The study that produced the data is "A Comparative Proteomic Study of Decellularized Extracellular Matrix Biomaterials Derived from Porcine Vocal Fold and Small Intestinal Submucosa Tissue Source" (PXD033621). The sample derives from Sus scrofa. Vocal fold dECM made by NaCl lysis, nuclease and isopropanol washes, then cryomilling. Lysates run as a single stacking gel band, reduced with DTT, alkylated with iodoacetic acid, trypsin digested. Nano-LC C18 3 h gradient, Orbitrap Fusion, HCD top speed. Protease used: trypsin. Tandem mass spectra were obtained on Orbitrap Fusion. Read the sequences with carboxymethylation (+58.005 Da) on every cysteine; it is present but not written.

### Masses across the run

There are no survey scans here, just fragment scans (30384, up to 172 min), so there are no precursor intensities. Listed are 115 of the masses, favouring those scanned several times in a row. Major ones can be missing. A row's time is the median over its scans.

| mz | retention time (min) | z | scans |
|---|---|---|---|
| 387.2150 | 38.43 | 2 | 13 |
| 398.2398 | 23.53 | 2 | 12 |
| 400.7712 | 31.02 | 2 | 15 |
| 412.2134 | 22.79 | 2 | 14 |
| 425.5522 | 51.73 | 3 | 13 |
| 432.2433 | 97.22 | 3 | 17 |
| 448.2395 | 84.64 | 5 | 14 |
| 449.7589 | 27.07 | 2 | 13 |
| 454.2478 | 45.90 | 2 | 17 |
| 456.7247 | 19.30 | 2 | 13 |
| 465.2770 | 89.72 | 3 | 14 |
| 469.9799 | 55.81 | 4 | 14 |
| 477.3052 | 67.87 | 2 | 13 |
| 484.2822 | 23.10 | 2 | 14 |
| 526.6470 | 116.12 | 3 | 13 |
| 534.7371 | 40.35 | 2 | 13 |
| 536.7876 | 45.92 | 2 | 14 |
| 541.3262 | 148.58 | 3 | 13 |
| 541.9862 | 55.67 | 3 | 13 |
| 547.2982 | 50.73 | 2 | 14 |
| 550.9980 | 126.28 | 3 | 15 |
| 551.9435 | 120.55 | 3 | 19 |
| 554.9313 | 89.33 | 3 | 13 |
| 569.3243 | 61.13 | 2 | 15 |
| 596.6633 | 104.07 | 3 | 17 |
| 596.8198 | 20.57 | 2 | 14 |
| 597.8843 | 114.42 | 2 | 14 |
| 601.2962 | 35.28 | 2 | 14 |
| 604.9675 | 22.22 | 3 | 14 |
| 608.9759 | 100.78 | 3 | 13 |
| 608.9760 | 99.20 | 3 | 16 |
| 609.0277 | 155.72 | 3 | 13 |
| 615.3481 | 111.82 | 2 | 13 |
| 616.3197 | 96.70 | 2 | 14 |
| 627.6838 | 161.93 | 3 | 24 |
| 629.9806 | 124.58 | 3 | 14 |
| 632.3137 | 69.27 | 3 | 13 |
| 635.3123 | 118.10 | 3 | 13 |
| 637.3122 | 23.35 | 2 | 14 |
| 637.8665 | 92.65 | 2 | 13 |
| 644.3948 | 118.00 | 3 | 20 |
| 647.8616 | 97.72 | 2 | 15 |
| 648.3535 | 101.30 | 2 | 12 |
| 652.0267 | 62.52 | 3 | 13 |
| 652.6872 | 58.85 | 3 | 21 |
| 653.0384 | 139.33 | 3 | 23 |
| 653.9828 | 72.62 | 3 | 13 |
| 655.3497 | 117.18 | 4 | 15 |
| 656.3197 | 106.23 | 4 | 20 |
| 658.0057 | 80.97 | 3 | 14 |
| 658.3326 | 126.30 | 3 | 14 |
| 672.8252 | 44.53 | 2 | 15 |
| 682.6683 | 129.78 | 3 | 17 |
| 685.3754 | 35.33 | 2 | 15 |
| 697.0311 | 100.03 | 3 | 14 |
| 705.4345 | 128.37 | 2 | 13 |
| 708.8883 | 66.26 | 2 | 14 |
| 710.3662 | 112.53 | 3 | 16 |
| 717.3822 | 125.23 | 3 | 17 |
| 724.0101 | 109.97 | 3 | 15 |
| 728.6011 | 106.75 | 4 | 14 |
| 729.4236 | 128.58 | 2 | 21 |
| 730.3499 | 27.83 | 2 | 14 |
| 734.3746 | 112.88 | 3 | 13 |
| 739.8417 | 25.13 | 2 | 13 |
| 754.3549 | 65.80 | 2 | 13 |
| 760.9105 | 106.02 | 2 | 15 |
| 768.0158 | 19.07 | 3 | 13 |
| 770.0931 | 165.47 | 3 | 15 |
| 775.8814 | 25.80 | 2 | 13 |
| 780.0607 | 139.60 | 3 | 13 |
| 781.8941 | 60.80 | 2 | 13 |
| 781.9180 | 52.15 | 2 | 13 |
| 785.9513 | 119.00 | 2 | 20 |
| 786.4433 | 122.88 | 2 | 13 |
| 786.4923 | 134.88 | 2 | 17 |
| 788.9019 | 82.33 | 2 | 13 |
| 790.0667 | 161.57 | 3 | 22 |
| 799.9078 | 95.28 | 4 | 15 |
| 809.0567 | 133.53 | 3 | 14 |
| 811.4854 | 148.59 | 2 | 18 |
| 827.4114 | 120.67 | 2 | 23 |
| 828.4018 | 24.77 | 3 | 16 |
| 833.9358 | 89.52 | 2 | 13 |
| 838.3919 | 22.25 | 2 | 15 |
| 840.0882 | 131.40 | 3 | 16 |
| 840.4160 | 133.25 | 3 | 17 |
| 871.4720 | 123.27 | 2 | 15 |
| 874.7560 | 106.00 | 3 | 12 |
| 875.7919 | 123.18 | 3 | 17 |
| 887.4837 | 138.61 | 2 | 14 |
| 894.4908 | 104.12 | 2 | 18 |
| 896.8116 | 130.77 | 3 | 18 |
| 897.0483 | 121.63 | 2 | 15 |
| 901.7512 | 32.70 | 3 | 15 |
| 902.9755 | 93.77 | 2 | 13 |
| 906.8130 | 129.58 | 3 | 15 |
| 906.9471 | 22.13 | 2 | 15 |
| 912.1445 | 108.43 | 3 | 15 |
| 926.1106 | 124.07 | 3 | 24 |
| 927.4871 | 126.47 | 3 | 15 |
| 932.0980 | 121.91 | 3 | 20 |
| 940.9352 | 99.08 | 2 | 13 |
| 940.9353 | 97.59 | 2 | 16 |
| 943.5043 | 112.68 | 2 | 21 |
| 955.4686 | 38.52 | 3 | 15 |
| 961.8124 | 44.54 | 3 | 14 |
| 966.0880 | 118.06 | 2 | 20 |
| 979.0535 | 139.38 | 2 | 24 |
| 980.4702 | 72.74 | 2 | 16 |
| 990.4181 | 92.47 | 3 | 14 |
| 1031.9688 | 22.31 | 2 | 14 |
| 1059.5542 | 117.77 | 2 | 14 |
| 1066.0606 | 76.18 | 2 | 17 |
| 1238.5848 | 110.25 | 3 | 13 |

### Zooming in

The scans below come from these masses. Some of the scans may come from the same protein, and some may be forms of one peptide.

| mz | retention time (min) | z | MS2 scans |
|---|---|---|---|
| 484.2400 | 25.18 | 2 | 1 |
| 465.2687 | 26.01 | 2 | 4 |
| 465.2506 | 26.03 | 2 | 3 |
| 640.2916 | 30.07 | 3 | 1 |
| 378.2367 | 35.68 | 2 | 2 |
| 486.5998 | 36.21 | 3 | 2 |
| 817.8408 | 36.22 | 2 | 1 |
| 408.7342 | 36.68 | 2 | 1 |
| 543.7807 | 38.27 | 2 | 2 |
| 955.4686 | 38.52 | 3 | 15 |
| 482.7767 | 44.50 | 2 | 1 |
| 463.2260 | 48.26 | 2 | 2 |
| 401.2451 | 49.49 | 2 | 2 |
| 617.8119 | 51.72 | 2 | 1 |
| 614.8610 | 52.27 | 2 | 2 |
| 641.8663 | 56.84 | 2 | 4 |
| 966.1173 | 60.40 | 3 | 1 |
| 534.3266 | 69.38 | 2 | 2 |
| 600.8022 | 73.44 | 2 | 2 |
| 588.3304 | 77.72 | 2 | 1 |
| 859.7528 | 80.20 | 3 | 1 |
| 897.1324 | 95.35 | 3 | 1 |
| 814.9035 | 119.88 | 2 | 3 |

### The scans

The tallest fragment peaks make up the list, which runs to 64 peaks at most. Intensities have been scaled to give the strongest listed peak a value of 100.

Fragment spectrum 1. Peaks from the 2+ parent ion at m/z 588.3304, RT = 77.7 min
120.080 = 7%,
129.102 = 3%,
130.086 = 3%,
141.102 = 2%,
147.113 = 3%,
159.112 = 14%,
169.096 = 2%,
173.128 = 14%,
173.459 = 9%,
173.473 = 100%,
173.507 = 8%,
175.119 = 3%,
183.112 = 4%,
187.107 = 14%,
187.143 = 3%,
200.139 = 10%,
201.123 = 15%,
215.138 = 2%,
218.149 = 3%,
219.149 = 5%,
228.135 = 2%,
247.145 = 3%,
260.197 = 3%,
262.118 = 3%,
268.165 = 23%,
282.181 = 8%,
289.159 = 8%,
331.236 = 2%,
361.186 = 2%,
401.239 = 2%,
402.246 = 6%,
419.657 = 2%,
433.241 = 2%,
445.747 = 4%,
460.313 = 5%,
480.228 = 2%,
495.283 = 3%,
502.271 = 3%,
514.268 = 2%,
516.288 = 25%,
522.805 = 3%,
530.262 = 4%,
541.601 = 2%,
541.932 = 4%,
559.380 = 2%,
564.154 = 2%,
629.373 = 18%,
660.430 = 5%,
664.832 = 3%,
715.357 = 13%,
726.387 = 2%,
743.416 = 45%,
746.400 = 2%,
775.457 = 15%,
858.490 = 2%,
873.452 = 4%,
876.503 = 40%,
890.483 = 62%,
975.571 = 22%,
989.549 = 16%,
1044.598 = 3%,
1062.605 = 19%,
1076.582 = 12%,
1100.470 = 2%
Fragment ions: 175.12 y1; 289.16 y2; 402.25 y3; 516.29 y4; 629.37 y5; 743.42 y6; 890.48 y7; 445.75 y7++; 989.55 y8; 495.28 y8++; 1076.58 y9; 187.11 b2; 433.24 b4; 726.39 y6-NH3; 873.45 y7-NH3; 169.10 b2-H2O; 268.17 b3-H2O; 530.26 b5-NH3; 159.11 a2; 200.14 internal NL-CO; 219.15 internal VF-CO; 228.14 internal NL; 247.15 internal VF; 262.12 internal FN; 361.19 internal VFN; 120.08 F immonium
Leading candidate: VSVFNLNINR - 99%
Protein: Titin (A0A480SN35)

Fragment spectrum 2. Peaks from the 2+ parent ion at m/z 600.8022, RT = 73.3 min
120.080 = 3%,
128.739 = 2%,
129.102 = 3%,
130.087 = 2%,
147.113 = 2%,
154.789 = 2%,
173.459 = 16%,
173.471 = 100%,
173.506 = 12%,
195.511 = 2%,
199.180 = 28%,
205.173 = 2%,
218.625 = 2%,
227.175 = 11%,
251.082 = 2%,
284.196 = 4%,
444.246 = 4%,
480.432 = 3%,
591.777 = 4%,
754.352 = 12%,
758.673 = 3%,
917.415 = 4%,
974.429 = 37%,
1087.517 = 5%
Fragment ions: 147.11 y1; 754.35 y6; 917.42 y7; 974.43 y8; 1087.52 y9; 227.18 b2; 284.20 b3; 129.10 y1-H2O; 130.09 y1-NH3; 199.18 a2; 120.08 F immonium
Leading candidate: IIGYFVEACK - 99%
Protein: Titin (A0A480SN35)

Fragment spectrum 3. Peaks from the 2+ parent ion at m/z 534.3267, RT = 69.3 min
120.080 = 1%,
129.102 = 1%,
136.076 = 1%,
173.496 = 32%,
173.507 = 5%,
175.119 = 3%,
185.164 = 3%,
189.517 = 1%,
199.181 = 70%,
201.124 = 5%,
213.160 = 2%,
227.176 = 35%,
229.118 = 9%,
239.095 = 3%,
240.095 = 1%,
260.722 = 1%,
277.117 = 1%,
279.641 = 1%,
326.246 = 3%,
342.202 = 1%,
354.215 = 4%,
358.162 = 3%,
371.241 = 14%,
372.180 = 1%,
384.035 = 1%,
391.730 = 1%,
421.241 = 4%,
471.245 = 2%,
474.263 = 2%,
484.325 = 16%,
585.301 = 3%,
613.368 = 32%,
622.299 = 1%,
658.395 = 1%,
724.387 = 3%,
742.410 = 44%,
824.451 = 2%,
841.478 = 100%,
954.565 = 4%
Fragment ions: 175.12 y1; 371.24 y3; 484.33 y4; 613.37 y5; 742.41 y6; 841.48 y7; 421.24 y7++; 954.57 y8; 227.18 b2; 326.25 b3; 354.22 y3-NH3; 824.45 y7-NH3; 199.18 a2; 185.16 internal IV-CO; 201.12 internal VE-CO; 213.16 internal IV; 229.12 internal VE; 342.20 internal IVE; 358.16 internal VEE; 372.18 internal EEL; 471.25 internal IVEE
Leading candidate: LIVEELPVR - 99%
Protein: Titin (A0A480SN35)

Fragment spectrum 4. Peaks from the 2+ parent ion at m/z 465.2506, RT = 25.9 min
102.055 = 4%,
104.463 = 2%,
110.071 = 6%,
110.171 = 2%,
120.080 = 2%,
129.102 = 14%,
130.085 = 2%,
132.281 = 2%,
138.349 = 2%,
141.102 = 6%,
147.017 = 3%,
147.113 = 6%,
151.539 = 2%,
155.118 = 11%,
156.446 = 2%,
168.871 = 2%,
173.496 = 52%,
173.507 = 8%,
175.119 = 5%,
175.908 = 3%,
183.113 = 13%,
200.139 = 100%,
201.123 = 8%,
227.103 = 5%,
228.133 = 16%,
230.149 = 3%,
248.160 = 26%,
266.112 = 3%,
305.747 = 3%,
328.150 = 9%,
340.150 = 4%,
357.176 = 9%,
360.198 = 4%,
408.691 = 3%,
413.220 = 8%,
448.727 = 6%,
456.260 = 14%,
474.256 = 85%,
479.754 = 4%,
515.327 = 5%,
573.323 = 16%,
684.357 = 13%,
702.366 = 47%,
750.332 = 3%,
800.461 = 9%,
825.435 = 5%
Fragment ions: 147.11 y1; 248.16 y2; 474.26 y4; 573.32 y5; 702.37 y6; 228.13 b2; 357.18 b3; 129.10 y1-H2O; 130.09 y1-NH3; 230.15 y2-H2O; 684.36 y6-H2O; 340.15 b3-NH3; 200.14 a2; 227.10 internal PE; 328.15 internal PET; 102.06 E immonium
Leading candidate: NIEVPETK - 99%
Protein: a variant or close relative of Titin (A0A480SN35)

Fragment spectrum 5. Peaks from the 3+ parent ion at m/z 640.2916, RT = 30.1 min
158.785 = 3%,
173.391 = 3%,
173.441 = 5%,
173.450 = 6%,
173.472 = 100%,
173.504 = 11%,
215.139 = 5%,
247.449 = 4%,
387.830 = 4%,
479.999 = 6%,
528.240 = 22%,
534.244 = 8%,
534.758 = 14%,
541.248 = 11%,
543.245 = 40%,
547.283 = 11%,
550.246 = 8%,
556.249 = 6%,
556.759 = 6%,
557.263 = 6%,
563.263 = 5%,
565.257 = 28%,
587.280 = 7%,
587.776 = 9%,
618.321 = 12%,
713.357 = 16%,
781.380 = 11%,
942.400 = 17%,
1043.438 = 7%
Fragment ions: 547.28 y6; 618.32 y7; 781.38 y8; 942.40 y9; 1043.44 y10; 713.36 b8
Leading candidate: VGKGDAGQYTCYASNAAGK - 90%
Protein: Titin (A0A480SN35)

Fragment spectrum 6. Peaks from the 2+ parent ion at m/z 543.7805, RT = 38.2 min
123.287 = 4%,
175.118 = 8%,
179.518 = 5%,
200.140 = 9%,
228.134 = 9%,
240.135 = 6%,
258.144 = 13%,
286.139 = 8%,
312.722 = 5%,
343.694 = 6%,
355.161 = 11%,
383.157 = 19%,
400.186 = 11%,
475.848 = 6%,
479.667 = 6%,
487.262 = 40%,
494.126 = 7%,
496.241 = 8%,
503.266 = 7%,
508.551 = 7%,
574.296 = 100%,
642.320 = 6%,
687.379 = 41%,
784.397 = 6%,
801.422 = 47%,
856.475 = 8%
Fragment ions: 175.12 y1; 487.26 y4; 574.30 y5; 687.38 y6; 801.42 y7; 286.14 b3; 400.19 b4; 383.16 b4-NH3; 496.24 b5-NH3; 258.14 a3; 200.14 internal IN-CO; 228.13 internal IN
Leading candidate: N[+0.9840]GINISPSQR - 90%
Protein: Titin (A0A480SN35)

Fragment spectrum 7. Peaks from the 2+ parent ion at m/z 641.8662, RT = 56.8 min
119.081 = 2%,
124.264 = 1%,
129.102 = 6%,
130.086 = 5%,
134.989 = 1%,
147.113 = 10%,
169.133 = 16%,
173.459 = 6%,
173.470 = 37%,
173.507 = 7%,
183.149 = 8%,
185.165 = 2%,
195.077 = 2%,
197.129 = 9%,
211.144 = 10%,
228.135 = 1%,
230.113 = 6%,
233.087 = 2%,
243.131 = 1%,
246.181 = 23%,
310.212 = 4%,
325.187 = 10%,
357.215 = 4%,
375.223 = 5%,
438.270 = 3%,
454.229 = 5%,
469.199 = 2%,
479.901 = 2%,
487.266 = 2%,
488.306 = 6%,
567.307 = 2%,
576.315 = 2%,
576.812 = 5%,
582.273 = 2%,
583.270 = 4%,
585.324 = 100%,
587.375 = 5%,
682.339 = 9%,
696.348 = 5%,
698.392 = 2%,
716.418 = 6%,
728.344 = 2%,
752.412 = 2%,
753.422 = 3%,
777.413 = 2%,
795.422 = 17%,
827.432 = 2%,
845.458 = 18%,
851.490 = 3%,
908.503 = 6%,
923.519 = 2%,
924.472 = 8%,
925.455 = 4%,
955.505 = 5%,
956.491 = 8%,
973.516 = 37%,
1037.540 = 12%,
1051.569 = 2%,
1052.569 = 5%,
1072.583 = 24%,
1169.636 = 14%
Fragment ions: 147.11 y1; 246.18 y2; 375.22 y3; 488.31 y4; 587.38 y5; 716.42 y6; 845.46 y7; 973.52 y8; 487.27 y8++; 1072.58 y9; 1169.64 y10; 585.32 y10++; 211.14 b2; 310.21 b3; 438.27 b4; 567.31 b5; 696.35 b6; 795.42 b7; 908.50 b8; 1037.54 b9; 129.10 y1-H2O; 130.09 y1-NH3; 357.22 y3-H2O; 955.51 y8-H2O; 956.49 y8-NH3; 576.32 y10-H2O++; 576.81 y10-NH3++; 777.41 b7-H2O; 183.15 a2; 169.13 internal PV-CO; 197.13 internal PV; 228.14 internal VQ; 243.13 internal IE; 325.19 internal PVQ; 454.23 internal PVQE; 583.27 internal PVQEE; 682.34 internal PVQEEV
Leading candidate: IPVQEEVIEVK - 99%
Protein: Titin (A0A480SN35)

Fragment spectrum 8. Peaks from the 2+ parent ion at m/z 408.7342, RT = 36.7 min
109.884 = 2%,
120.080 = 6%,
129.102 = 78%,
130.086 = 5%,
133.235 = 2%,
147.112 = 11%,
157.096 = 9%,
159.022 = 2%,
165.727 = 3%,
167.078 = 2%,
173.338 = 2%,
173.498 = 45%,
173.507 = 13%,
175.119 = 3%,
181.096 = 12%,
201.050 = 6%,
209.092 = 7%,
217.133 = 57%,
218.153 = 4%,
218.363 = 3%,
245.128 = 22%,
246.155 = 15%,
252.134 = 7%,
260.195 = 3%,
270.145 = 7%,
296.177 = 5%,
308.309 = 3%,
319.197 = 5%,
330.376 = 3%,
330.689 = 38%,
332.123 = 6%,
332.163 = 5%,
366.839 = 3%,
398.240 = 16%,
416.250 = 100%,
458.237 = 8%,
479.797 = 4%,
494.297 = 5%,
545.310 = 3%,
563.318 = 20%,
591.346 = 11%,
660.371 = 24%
Fragment ions: 147.11 y1; 218.15 y2; 319.20 y3; 416.25 y4; 563.32 y5; 660.37 y6; 330.69 y6++; 157.10 b2; 130.09 y1-NH3; 398.24 y4-H2O; 545.31 y5-H2O; 129.10 a2; 217.13 internal PF-CO; 245.13 internal PF; 252.13 internal PTA-H2O; 270.15 internal PTA; 120.08 F immonium
Leading candidate: GVPFPTAK - 99%
Protein: Titin (A0A480SN35)

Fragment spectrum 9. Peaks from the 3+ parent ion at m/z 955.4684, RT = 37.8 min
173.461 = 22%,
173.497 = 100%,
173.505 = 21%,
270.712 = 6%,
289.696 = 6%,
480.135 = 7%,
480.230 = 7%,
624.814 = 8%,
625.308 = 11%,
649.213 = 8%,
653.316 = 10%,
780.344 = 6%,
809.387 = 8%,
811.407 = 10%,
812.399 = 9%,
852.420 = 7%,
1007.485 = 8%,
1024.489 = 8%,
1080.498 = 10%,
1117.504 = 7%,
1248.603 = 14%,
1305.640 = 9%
Fragment ions: nothing assigned
Leading candidate: unidentified

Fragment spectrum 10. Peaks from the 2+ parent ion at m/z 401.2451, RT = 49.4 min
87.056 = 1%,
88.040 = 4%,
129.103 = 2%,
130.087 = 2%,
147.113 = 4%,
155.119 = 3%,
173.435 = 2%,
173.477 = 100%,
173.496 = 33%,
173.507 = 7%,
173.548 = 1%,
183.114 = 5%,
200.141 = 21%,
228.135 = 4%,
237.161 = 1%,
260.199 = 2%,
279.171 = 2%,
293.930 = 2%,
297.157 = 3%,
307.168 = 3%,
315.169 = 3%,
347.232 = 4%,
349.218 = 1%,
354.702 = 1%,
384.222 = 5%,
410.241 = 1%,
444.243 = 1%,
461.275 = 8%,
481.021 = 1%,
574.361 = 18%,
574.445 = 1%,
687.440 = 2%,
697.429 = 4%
Fragment ions: 147.11 y1; 260.20 y2; 347.23 y3; 461.28 y4; 574.36 y5; 687.44 y6; 228.14 b2; 129.10 y1-H2O; 130.09 y1-NH3; 444.24 y4-NH3; 279.17 y5-NH3++; 87.06 a1; 200.14 a2; 297.16 internal LNS-H2O; 315.17 internal LNS
Leading candidate: NLLNSLK - 50%; NILNSLK - 50%
Protein: Titin (A0A480SN35)

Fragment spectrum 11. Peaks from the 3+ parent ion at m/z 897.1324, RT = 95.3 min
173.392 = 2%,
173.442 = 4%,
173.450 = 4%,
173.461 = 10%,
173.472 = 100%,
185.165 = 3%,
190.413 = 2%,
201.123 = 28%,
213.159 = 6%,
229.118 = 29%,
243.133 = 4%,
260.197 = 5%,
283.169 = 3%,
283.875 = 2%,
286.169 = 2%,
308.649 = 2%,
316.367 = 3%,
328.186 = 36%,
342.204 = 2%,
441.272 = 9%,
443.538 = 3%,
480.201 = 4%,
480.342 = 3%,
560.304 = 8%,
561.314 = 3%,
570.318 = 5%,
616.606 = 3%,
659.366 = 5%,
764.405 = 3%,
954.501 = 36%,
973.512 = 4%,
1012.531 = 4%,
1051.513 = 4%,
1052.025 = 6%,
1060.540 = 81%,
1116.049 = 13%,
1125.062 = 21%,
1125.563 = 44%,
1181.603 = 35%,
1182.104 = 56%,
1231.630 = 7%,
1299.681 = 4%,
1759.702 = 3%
Fragment ions: 260.20 y2; 560.30 y5; 659.37 y6; 954.50 y17++; 1060.54 y19++; 1125.06 y20++; 1181.60 y21++; 229.12 b2; 328.19 b3; 441.27 b4; 570.32 b5; 1052.03 y19-NH3++; 1116.05 y20-H2O++; 201.12 a2; 185.17 internal LV-CO; 213.16 internal LV; 243.13 internal IE; 342.20 internal VIE; 1125.56 y20++ M+1; 1182.10 y21++ M+1
Leading candidate: DLVIEPDVRPGFNTYSVQVGQDLK - 90%
Protein: Titin (A0A480SN35)

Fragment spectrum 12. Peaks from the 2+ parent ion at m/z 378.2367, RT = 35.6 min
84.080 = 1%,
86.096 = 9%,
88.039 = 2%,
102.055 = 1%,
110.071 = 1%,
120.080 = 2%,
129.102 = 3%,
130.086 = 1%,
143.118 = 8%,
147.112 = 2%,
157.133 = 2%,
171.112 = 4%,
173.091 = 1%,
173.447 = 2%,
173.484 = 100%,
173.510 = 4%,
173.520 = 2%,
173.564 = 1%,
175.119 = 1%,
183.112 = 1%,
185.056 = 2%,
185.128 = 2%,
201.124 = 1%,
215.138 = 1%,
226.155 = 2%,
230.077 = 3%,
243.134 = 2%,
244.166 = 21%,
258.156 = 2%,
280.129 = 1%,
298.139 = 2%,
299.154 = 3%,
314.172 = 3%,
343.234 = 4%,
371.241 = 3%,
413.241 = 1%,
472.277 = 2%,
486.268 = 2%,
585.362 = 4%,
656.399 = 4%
Fragment ions: 147.11 y1; 244.17 y2; 343.23 y3; 472.28 y4; 585.36 y5; 656.40 y6; 171.11 b2; 413.24 b4; 129.10 y1-H2O; 130.09 y1-NH3; 226.16 y2-H2O; 143.12 a2; 314.17 internal AIE; 84.08 K-NH3 immonium; 86.10 L/I immonium; 102.06 E immonium
Leading candidate: VAIEVPK - 99%
Protein: Titin (A0A480SN35)

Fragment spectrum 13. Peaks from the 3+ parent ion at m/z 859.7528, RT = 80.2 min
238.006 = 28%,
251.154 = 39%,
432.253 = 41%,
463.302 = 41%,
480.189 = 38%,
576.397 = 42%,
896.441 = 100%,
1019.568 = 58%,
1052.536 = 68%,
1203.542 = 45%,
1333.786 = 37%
Fragment ions: 432.25 y4; 896.44 y8; 1052.54 y10; 251.15 b2; 463.30 b4; 576.40 b5; 1019.57 b9
Leading candidate: HILVINNSQFDDEGVYTAEVEGK - 90%
Protein: Titin (A0A480SN35)

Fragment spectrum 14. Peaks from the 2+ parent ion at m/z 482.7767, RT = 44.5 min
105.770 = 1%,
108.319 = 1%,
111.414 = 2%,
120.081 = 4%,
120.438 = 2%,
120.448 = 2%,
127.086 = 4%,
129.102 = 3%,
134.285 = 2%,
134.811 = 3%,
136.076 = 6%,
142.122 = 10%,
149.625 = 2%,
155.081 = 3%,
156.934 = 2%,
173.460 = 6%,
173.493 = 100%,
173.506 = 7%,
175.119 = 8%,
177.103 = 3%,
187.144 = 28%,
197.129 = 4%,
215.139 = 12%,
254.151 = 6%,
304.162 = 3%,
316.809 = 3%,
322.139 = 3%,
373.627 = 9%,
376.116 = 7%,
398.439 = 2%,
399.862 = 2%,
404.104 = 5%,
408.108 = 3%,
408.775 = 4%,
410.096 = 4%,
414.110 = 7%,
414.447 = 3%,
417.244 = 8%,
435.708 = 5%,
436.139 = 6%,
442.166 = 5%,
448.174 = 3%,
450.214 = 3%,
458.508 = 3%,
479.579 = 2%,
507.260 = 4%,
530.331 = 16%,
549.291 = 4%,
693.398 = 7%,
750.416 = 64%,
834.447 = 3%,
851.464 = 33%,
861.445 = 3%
Fragment ions: 175.12 y1; 304.16 y2; 417.24 y3; 530.33 y4; 693.40 y5; 750.42 y6; 851.46 y7; 215.14 b2; 834.45 y7-NH3; 197.13 b2-H2O; 254.15 b3-H2O; 187.14 a2; 322.14 internal TGY; 136.08 Y immonium
Leading candidate: ITGYIIER - 50%; ITGYLIER - 50%
Protein: Titin (A0A480SN35)

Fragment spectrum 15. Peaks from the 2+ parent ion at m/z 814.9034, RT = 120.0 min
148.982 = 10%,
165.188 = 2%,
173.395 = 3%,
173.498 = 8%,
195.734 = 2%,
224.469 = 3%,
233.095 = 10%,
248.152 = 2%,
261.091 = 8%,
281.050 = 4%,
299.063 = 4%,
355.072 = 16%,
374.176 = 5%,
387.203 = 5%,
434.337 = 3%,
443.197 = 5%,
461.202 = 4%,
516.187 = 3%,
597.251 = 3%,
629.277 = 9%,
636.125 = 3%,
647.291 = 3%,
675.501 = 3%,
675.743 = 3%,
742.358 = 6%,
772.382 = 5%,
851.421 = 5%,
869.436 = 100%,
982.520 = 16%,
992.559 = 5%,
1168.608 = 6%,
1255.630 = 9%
Fragment ions: 772.38 y8; 869.44 y9; 982.52 y10; 1168.61 y11; 1255.63 y12; 261.09 b2; 374.18 b3; 461.20 b4; 647.29 b5; 851.42 y9-H2O; 443.20 b4-H2O; 629.28 b5-H2O; 742.36 b6-H2O; 233.10 a2; 387.20 internal LSW
Leading candidate: CVLSWLPPLDDGGAK - 90%
Protein: Titin (A0A480SN35)

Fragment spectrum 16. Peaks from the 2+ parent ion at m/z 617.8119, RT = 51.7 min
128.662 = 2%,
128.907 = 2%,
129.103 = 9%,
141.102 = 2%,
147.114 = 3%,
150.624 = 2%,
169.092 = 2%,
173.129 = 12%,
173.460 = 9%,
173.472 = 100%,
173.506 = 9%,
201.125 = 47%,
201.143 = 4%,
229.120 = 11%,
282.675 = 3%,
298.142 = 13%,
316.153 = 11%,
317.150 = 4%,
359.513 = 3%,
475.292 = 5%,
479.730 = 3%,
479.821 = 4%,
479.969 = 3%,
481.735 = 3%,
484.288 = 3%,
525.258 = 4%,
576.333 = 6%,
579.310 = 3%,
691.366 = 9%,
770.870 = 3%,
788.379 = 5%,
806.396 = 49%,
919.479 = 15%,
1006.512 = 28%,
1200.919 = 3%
Fragment ions: 147.11 y1; 475.29 y4; 691.37 y6; 806.40 y7; 919.48 y8; 1006.51 y9; 229.12 b2; 316.15 b3; 129.10 y1-H2O; 788.38 y7-H2O; 298.14 b3-H2O; 201.13 a2; 317.15 internal TSQ
Leading candidate: DLSIDDTSQIK - 99%
Protein: Titin (A0A480SN35)

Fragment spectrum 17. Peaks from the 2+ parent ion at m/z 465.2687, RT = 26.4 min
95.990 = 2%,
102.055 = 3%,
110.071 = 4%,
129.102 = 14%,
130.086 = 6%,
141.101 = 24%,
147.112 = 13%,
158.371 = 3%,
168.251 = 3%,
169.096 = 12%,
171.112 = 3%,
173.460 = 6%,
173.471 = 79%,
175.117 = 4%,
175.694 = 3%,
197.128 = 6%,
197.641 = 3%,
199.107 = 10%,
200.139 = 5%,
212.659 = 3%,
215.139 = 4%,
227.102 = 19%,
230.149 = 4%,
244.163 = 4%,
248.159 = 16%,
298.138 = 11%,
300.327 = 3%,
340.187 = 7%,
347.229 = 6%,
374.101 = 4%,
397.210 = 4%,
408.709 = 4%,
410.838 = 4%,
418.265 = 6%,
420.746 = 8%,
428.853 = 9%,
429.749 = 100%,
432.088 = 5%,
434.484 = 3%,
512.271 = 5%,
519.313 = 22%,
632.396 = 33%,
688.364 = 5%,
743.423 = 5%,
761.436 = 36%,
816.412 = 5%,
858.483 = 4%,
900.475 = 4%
Fragment ions: 147.11 y1; 248.16 y2; 347.23 y3; 418.27 y4; 519.31 y5; 632.40 y6; 761.44 y7; 858.48 y8; 429.75 y8++; 169.10 b2; 298.14 b3; 512.27 b5; 129.10 y1-H2O; 130.09 y1-NH3; 230.15 y2-H2O; 743.42 y7-H2O; 420.75 y8-H2O++; 141.10 a2; 171.11 internal AV; 197.13 internal IT-H2O; 199.11 internal PE-CO; 215.14 internal IT; 227.10 internal PE; 340.19 internal PEI; 102.06 E immonium
Leading candidate: APEITAVTK - 99%
Protein: Titin (A0A480SN35)

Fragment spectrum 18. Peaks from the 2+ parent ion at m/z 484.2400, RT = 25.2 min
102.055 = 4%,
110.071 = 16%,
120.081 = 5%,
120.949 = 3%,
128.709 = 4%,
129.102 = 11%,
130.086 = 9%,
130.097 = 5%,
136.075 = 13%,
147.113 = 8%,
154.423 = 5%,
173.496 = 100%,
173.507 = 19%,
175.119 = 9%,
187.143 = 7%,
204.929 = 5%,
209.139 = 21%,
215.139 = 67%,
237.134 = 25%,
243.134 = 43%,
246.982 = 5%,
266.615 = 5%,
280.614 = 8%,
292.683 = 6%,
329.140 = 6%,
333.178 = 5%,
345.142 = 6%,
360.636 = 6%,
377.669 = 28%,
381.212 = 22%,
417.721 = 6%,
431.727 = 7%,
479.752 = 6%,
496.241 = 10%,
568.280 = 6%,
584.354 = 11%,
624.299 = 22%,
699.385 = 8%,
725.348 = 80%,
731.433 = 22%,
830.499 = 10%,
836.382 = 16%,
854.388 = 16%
Fragment ions: 147.11 y1; 381.21 y3; 496.24 y4; 624.30 y6; 725.35 y7; 854.39 y8; 243.13 b2; 129.10 y1-H2O; 130.09 y1-NH3; 836.38 y8-H2O; 215.14 a2; 345.14 internal TGAD; 102.06 E immonium; 120.08 F immonium
Leading candidate: IETGADFSK - 99%
Protein: Titin (A0A480SN35)

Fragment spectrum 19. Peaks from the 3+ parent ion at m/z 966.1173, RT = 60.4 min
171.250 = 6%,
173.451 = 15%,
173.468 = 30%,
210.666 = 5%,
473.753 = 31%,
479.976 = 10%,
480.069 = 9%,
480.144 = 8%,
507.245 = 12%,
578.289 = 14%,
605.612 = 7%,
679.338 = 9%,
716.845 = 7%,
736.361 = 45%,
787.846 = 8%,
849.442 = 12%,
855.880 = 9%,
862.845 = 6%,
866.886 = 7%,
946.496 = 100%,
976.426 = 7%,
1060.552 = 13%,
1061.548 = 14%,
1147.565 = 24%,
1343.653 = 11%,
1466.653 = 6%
Fragment ions: 507.25 y5; 578.29 y6; 679.34 y7; 736.36 y8; 849.44 y9; 946.50 y10; 473.75 y10++; 1060.55 y11; 1147.57 y12; 1466.65 y15; 1343.65 b12; 787.85 b14-NH3++; 866.89 b16-NH3++; 1061.55 y11 M+1
Leading candidate: ILQTDLSHSGQYSCSASNPLGTASSSAR - 90%
Protein: Titin (A0A480SN35)

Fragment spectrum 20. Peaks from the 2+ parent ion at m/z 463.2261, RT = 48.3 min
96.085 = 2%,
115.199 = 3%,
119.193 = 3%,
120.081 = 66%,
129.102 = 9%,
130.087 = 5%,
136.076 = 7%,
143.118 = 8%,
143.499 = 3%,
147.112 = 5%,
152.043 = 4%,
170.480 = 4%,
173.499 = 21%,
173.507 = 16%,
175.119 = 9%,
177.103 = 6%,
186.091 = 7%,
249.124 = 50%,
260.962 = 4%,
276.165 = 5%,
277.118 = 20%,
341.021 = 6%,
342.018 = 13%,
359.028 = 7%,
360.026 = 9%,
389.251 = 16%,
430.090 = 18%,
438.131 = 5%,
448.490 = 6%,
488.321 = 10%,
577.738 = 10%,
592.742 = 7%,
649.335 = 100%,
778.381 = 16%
Fragment ions: 175.12 y1; 276.17 y2; 389.25 y3; 488.32 y4; 649.34 y5; 778.38 y6; 277.12 b2; 438.13 b3; 249.12 a2; 120.08 F immonium
Leading candidate: FECVLTR - 99%
Protein: Titin (A0A480SN35)

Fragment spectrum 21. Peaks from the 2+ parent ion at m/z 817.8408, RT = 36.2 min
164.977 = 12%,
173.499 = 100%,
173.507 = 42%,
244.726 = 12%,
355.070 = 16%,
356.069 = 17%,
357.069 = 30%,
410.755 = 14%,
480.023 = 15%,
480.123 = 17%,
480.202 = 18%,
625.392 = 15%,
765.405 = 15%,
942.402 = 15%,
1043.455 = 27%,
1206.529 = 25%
Fragment ions: 942.40 y9; 1043.46 y10; 1206.53 y11
Leading candidate: GDAGQYTCYASNAAGK - 60%; other - 40%
Protein: Titin (A0A480SN35), if the peptide is right

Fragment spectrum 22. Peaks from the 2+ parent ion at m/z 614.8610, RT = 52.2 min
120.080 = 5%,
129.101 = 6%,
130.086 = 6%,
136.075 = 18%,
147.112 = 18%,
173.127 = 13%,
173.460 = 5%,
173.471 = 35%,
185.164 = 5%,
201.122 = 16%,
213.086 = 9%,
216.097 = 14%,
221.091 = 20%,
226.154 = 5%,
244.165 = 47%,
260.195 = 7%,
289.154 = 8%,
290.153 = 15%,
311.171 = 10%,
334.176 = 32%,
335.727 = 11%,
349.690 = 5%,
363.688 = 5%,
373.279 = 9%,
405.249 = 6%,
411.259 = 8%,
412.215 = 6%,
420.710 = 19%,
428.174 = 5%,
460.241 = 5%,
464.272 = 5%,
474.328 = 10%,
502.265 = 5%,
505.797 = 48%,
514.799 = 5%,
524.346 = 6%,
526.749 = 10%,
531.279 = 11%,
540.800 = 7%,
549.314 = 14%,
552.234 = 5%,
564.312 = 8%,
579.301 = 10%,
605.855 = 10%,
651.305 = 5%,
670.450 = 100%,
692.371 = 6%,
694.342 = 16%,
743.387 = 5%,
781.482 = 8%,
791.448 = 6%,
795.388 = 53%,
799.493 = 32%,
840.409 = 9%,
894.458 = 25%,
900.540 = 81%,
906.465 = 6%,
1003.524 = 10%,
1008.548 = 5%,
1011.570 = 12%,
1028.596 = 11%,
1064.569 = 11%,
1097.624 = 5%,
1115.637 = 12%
Fragment ions: 147.11 y1; 260.20 y2; 373.28 y3; 474.33 y4; 670.45 y6; 335.73 y6++; 799.49 y7; 900.54 y8; 1028.60 y9; 514.80 y9++; 1115.64 y10; 201.12 b2; 129.10 y1-H2O; 130.09 y1-NH3; 781.48 y7-H2O; 1011.57 y9-NH3; 505.80 y9-H2O++; 1097.62 y10-H2O; 549.31 y10-H2O++; 311.17 b3-H2O; 412.22 b4-H2O; 173.13 a2; 605.86 prec-H2O++; 216.10 internal SQ; 411.26 internal PVTL; 524.35 internal PVTLI
Leading candidate: LSQTEPVTLIK - 99%
Protein: Titin (A0A480SN35)
Likely interfering peptide: RLGHDFNPDVQAAFQK [z=3] - 464.27 b4; 564.31 y5; 579.30 b5; 692.37 y6; 840.41 b7; 906.47 y8

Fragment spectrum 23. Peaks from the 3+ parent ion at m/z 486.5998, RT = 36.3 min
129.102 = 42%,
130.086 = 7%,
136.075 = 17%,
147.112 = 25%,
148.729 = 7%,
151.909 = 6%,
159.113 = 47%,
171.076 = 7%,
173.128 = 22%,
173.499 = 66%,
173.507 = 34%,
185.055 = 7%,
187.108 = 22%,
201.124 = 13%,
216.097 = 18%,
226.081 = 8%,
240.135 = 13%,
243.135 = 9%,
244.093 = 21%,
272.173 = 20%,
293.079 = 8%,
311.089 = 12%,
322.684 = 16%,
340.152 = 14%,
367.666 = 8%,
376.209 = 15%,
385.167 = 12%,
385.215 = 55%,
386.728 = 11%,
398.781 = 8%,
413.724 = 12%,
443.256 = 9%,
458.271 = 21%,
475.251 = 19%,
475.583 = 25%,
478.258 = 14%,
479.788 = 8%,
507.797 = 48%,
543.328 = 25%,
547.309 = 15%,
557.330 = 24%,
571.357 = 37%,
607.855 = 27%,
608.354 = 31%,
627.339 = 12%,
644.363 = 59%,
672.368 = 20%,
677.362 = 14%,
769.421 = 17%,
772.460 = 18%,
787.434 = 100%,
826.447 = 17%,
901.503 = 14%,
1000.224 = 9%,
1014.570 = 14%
Fragment ions: 147.11 y1; 547.31 y5; 644.36 y6; 322.68 y6++; 772.46 y7; 386.73 y7++; 901.50 y8; 1014.57 y9; 507.80 y9++; 557.33 y10++; 607.86 y11++; 672.37 y12++; 244.09 b2; 129.10 y1-H2O; 130.09 y1-NH3; 627.34 y6-NH3; 226.08 b2-H2O; 216.10 a2; 608.35 y11++ M+1
Leading candidate: NETVIEKPTDALK - 99%
Protein: Titin (A0A480SN35)

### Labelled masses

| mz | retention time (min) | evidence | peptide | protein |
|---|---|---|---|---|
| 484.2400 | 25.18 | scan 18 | IETGADFSK | Titin (A0A480SN35) |
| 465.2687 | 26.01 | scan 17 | APEITAVTK | Titin (A0A480SN35) |
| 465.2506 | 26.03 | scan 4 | NIEVPETK | a variant or close relative of Titin (A0A480SN35) |
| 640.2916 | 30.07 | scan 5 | VGKGDAGQYTCYASNAAGK | Titin (A0A480SN35) |
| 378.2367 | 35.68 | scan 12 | VAIEVPK | Titin (A0A480SN35) |
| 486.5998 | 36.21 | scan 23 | NETVIEKPTDALK | Titin (A0A480SN35) |
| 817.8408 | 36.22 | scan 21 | GDAGQYTCYASNAAGK (uncertain) | Titin (A0A480SN35), if the peptide is right |
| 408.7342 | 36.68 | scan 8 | GVPFPTAK | Titin (A0A480SN35) |
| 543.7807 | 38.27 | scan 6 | N[+0.9840]GINISPSQR | Titin (A0A480SN35) |
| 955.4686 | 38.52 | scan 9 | no label | - |
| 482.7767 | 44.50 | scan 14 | ITGYIIER (I or L uncertain) | Titin (A0A480SN35) |
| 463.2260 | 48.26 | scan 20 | FECVLTR | Titin (A0A480SN35) |
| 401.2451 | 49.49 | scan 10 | NLLNSLK (I or L uncertain) | Titin (A0A480SN35) |
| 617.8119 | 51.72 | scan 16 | DLSIDDTSQIK | Titin (A0A480SN35) |
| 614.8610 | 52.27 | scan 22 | LSQTEPVTLIK | Titin (A0A480SN35) |
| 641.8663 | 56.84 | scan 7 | IPVQEEVIEVK | Titin (A0A480SN35) |
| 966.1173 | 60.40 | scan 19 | ILQTDLSHSGQYSCSASNPLGTASSSAR | Titin (A0A480SN35) |
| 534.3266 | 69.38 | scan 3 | LIVEELPVR | Titin (A0A480SN35) |
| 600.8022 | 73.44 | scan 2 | IIGYFVEACK | Titin (A0A480SN35) |
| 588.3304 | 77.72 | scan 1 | VSVFNLNINR | Titin (A0A480SN35) |
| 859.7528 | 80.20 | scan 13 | HILVINNSQFDDEGVYTAEVEGK | Titin (A0A480SN35) |
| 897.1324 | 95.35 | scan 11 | DLVIEPDVRPGFNTYSVQVGQDLK | Titin (A0A480SN35) |
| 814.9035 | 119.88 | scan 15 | CVLSWLPPLDDGGAK | Titin (A0A480SN35) |

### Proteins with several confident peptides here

- Scans 1, 2, 3, 4, 5, 6, 7, 8, 10, 11, 12, 13, 14, 15, 16, 17, 18, 19, 20, 22 and 23: 21 peptides of Titin (A0A480SN35) or of its close relatives. Scan 21 may belong here too.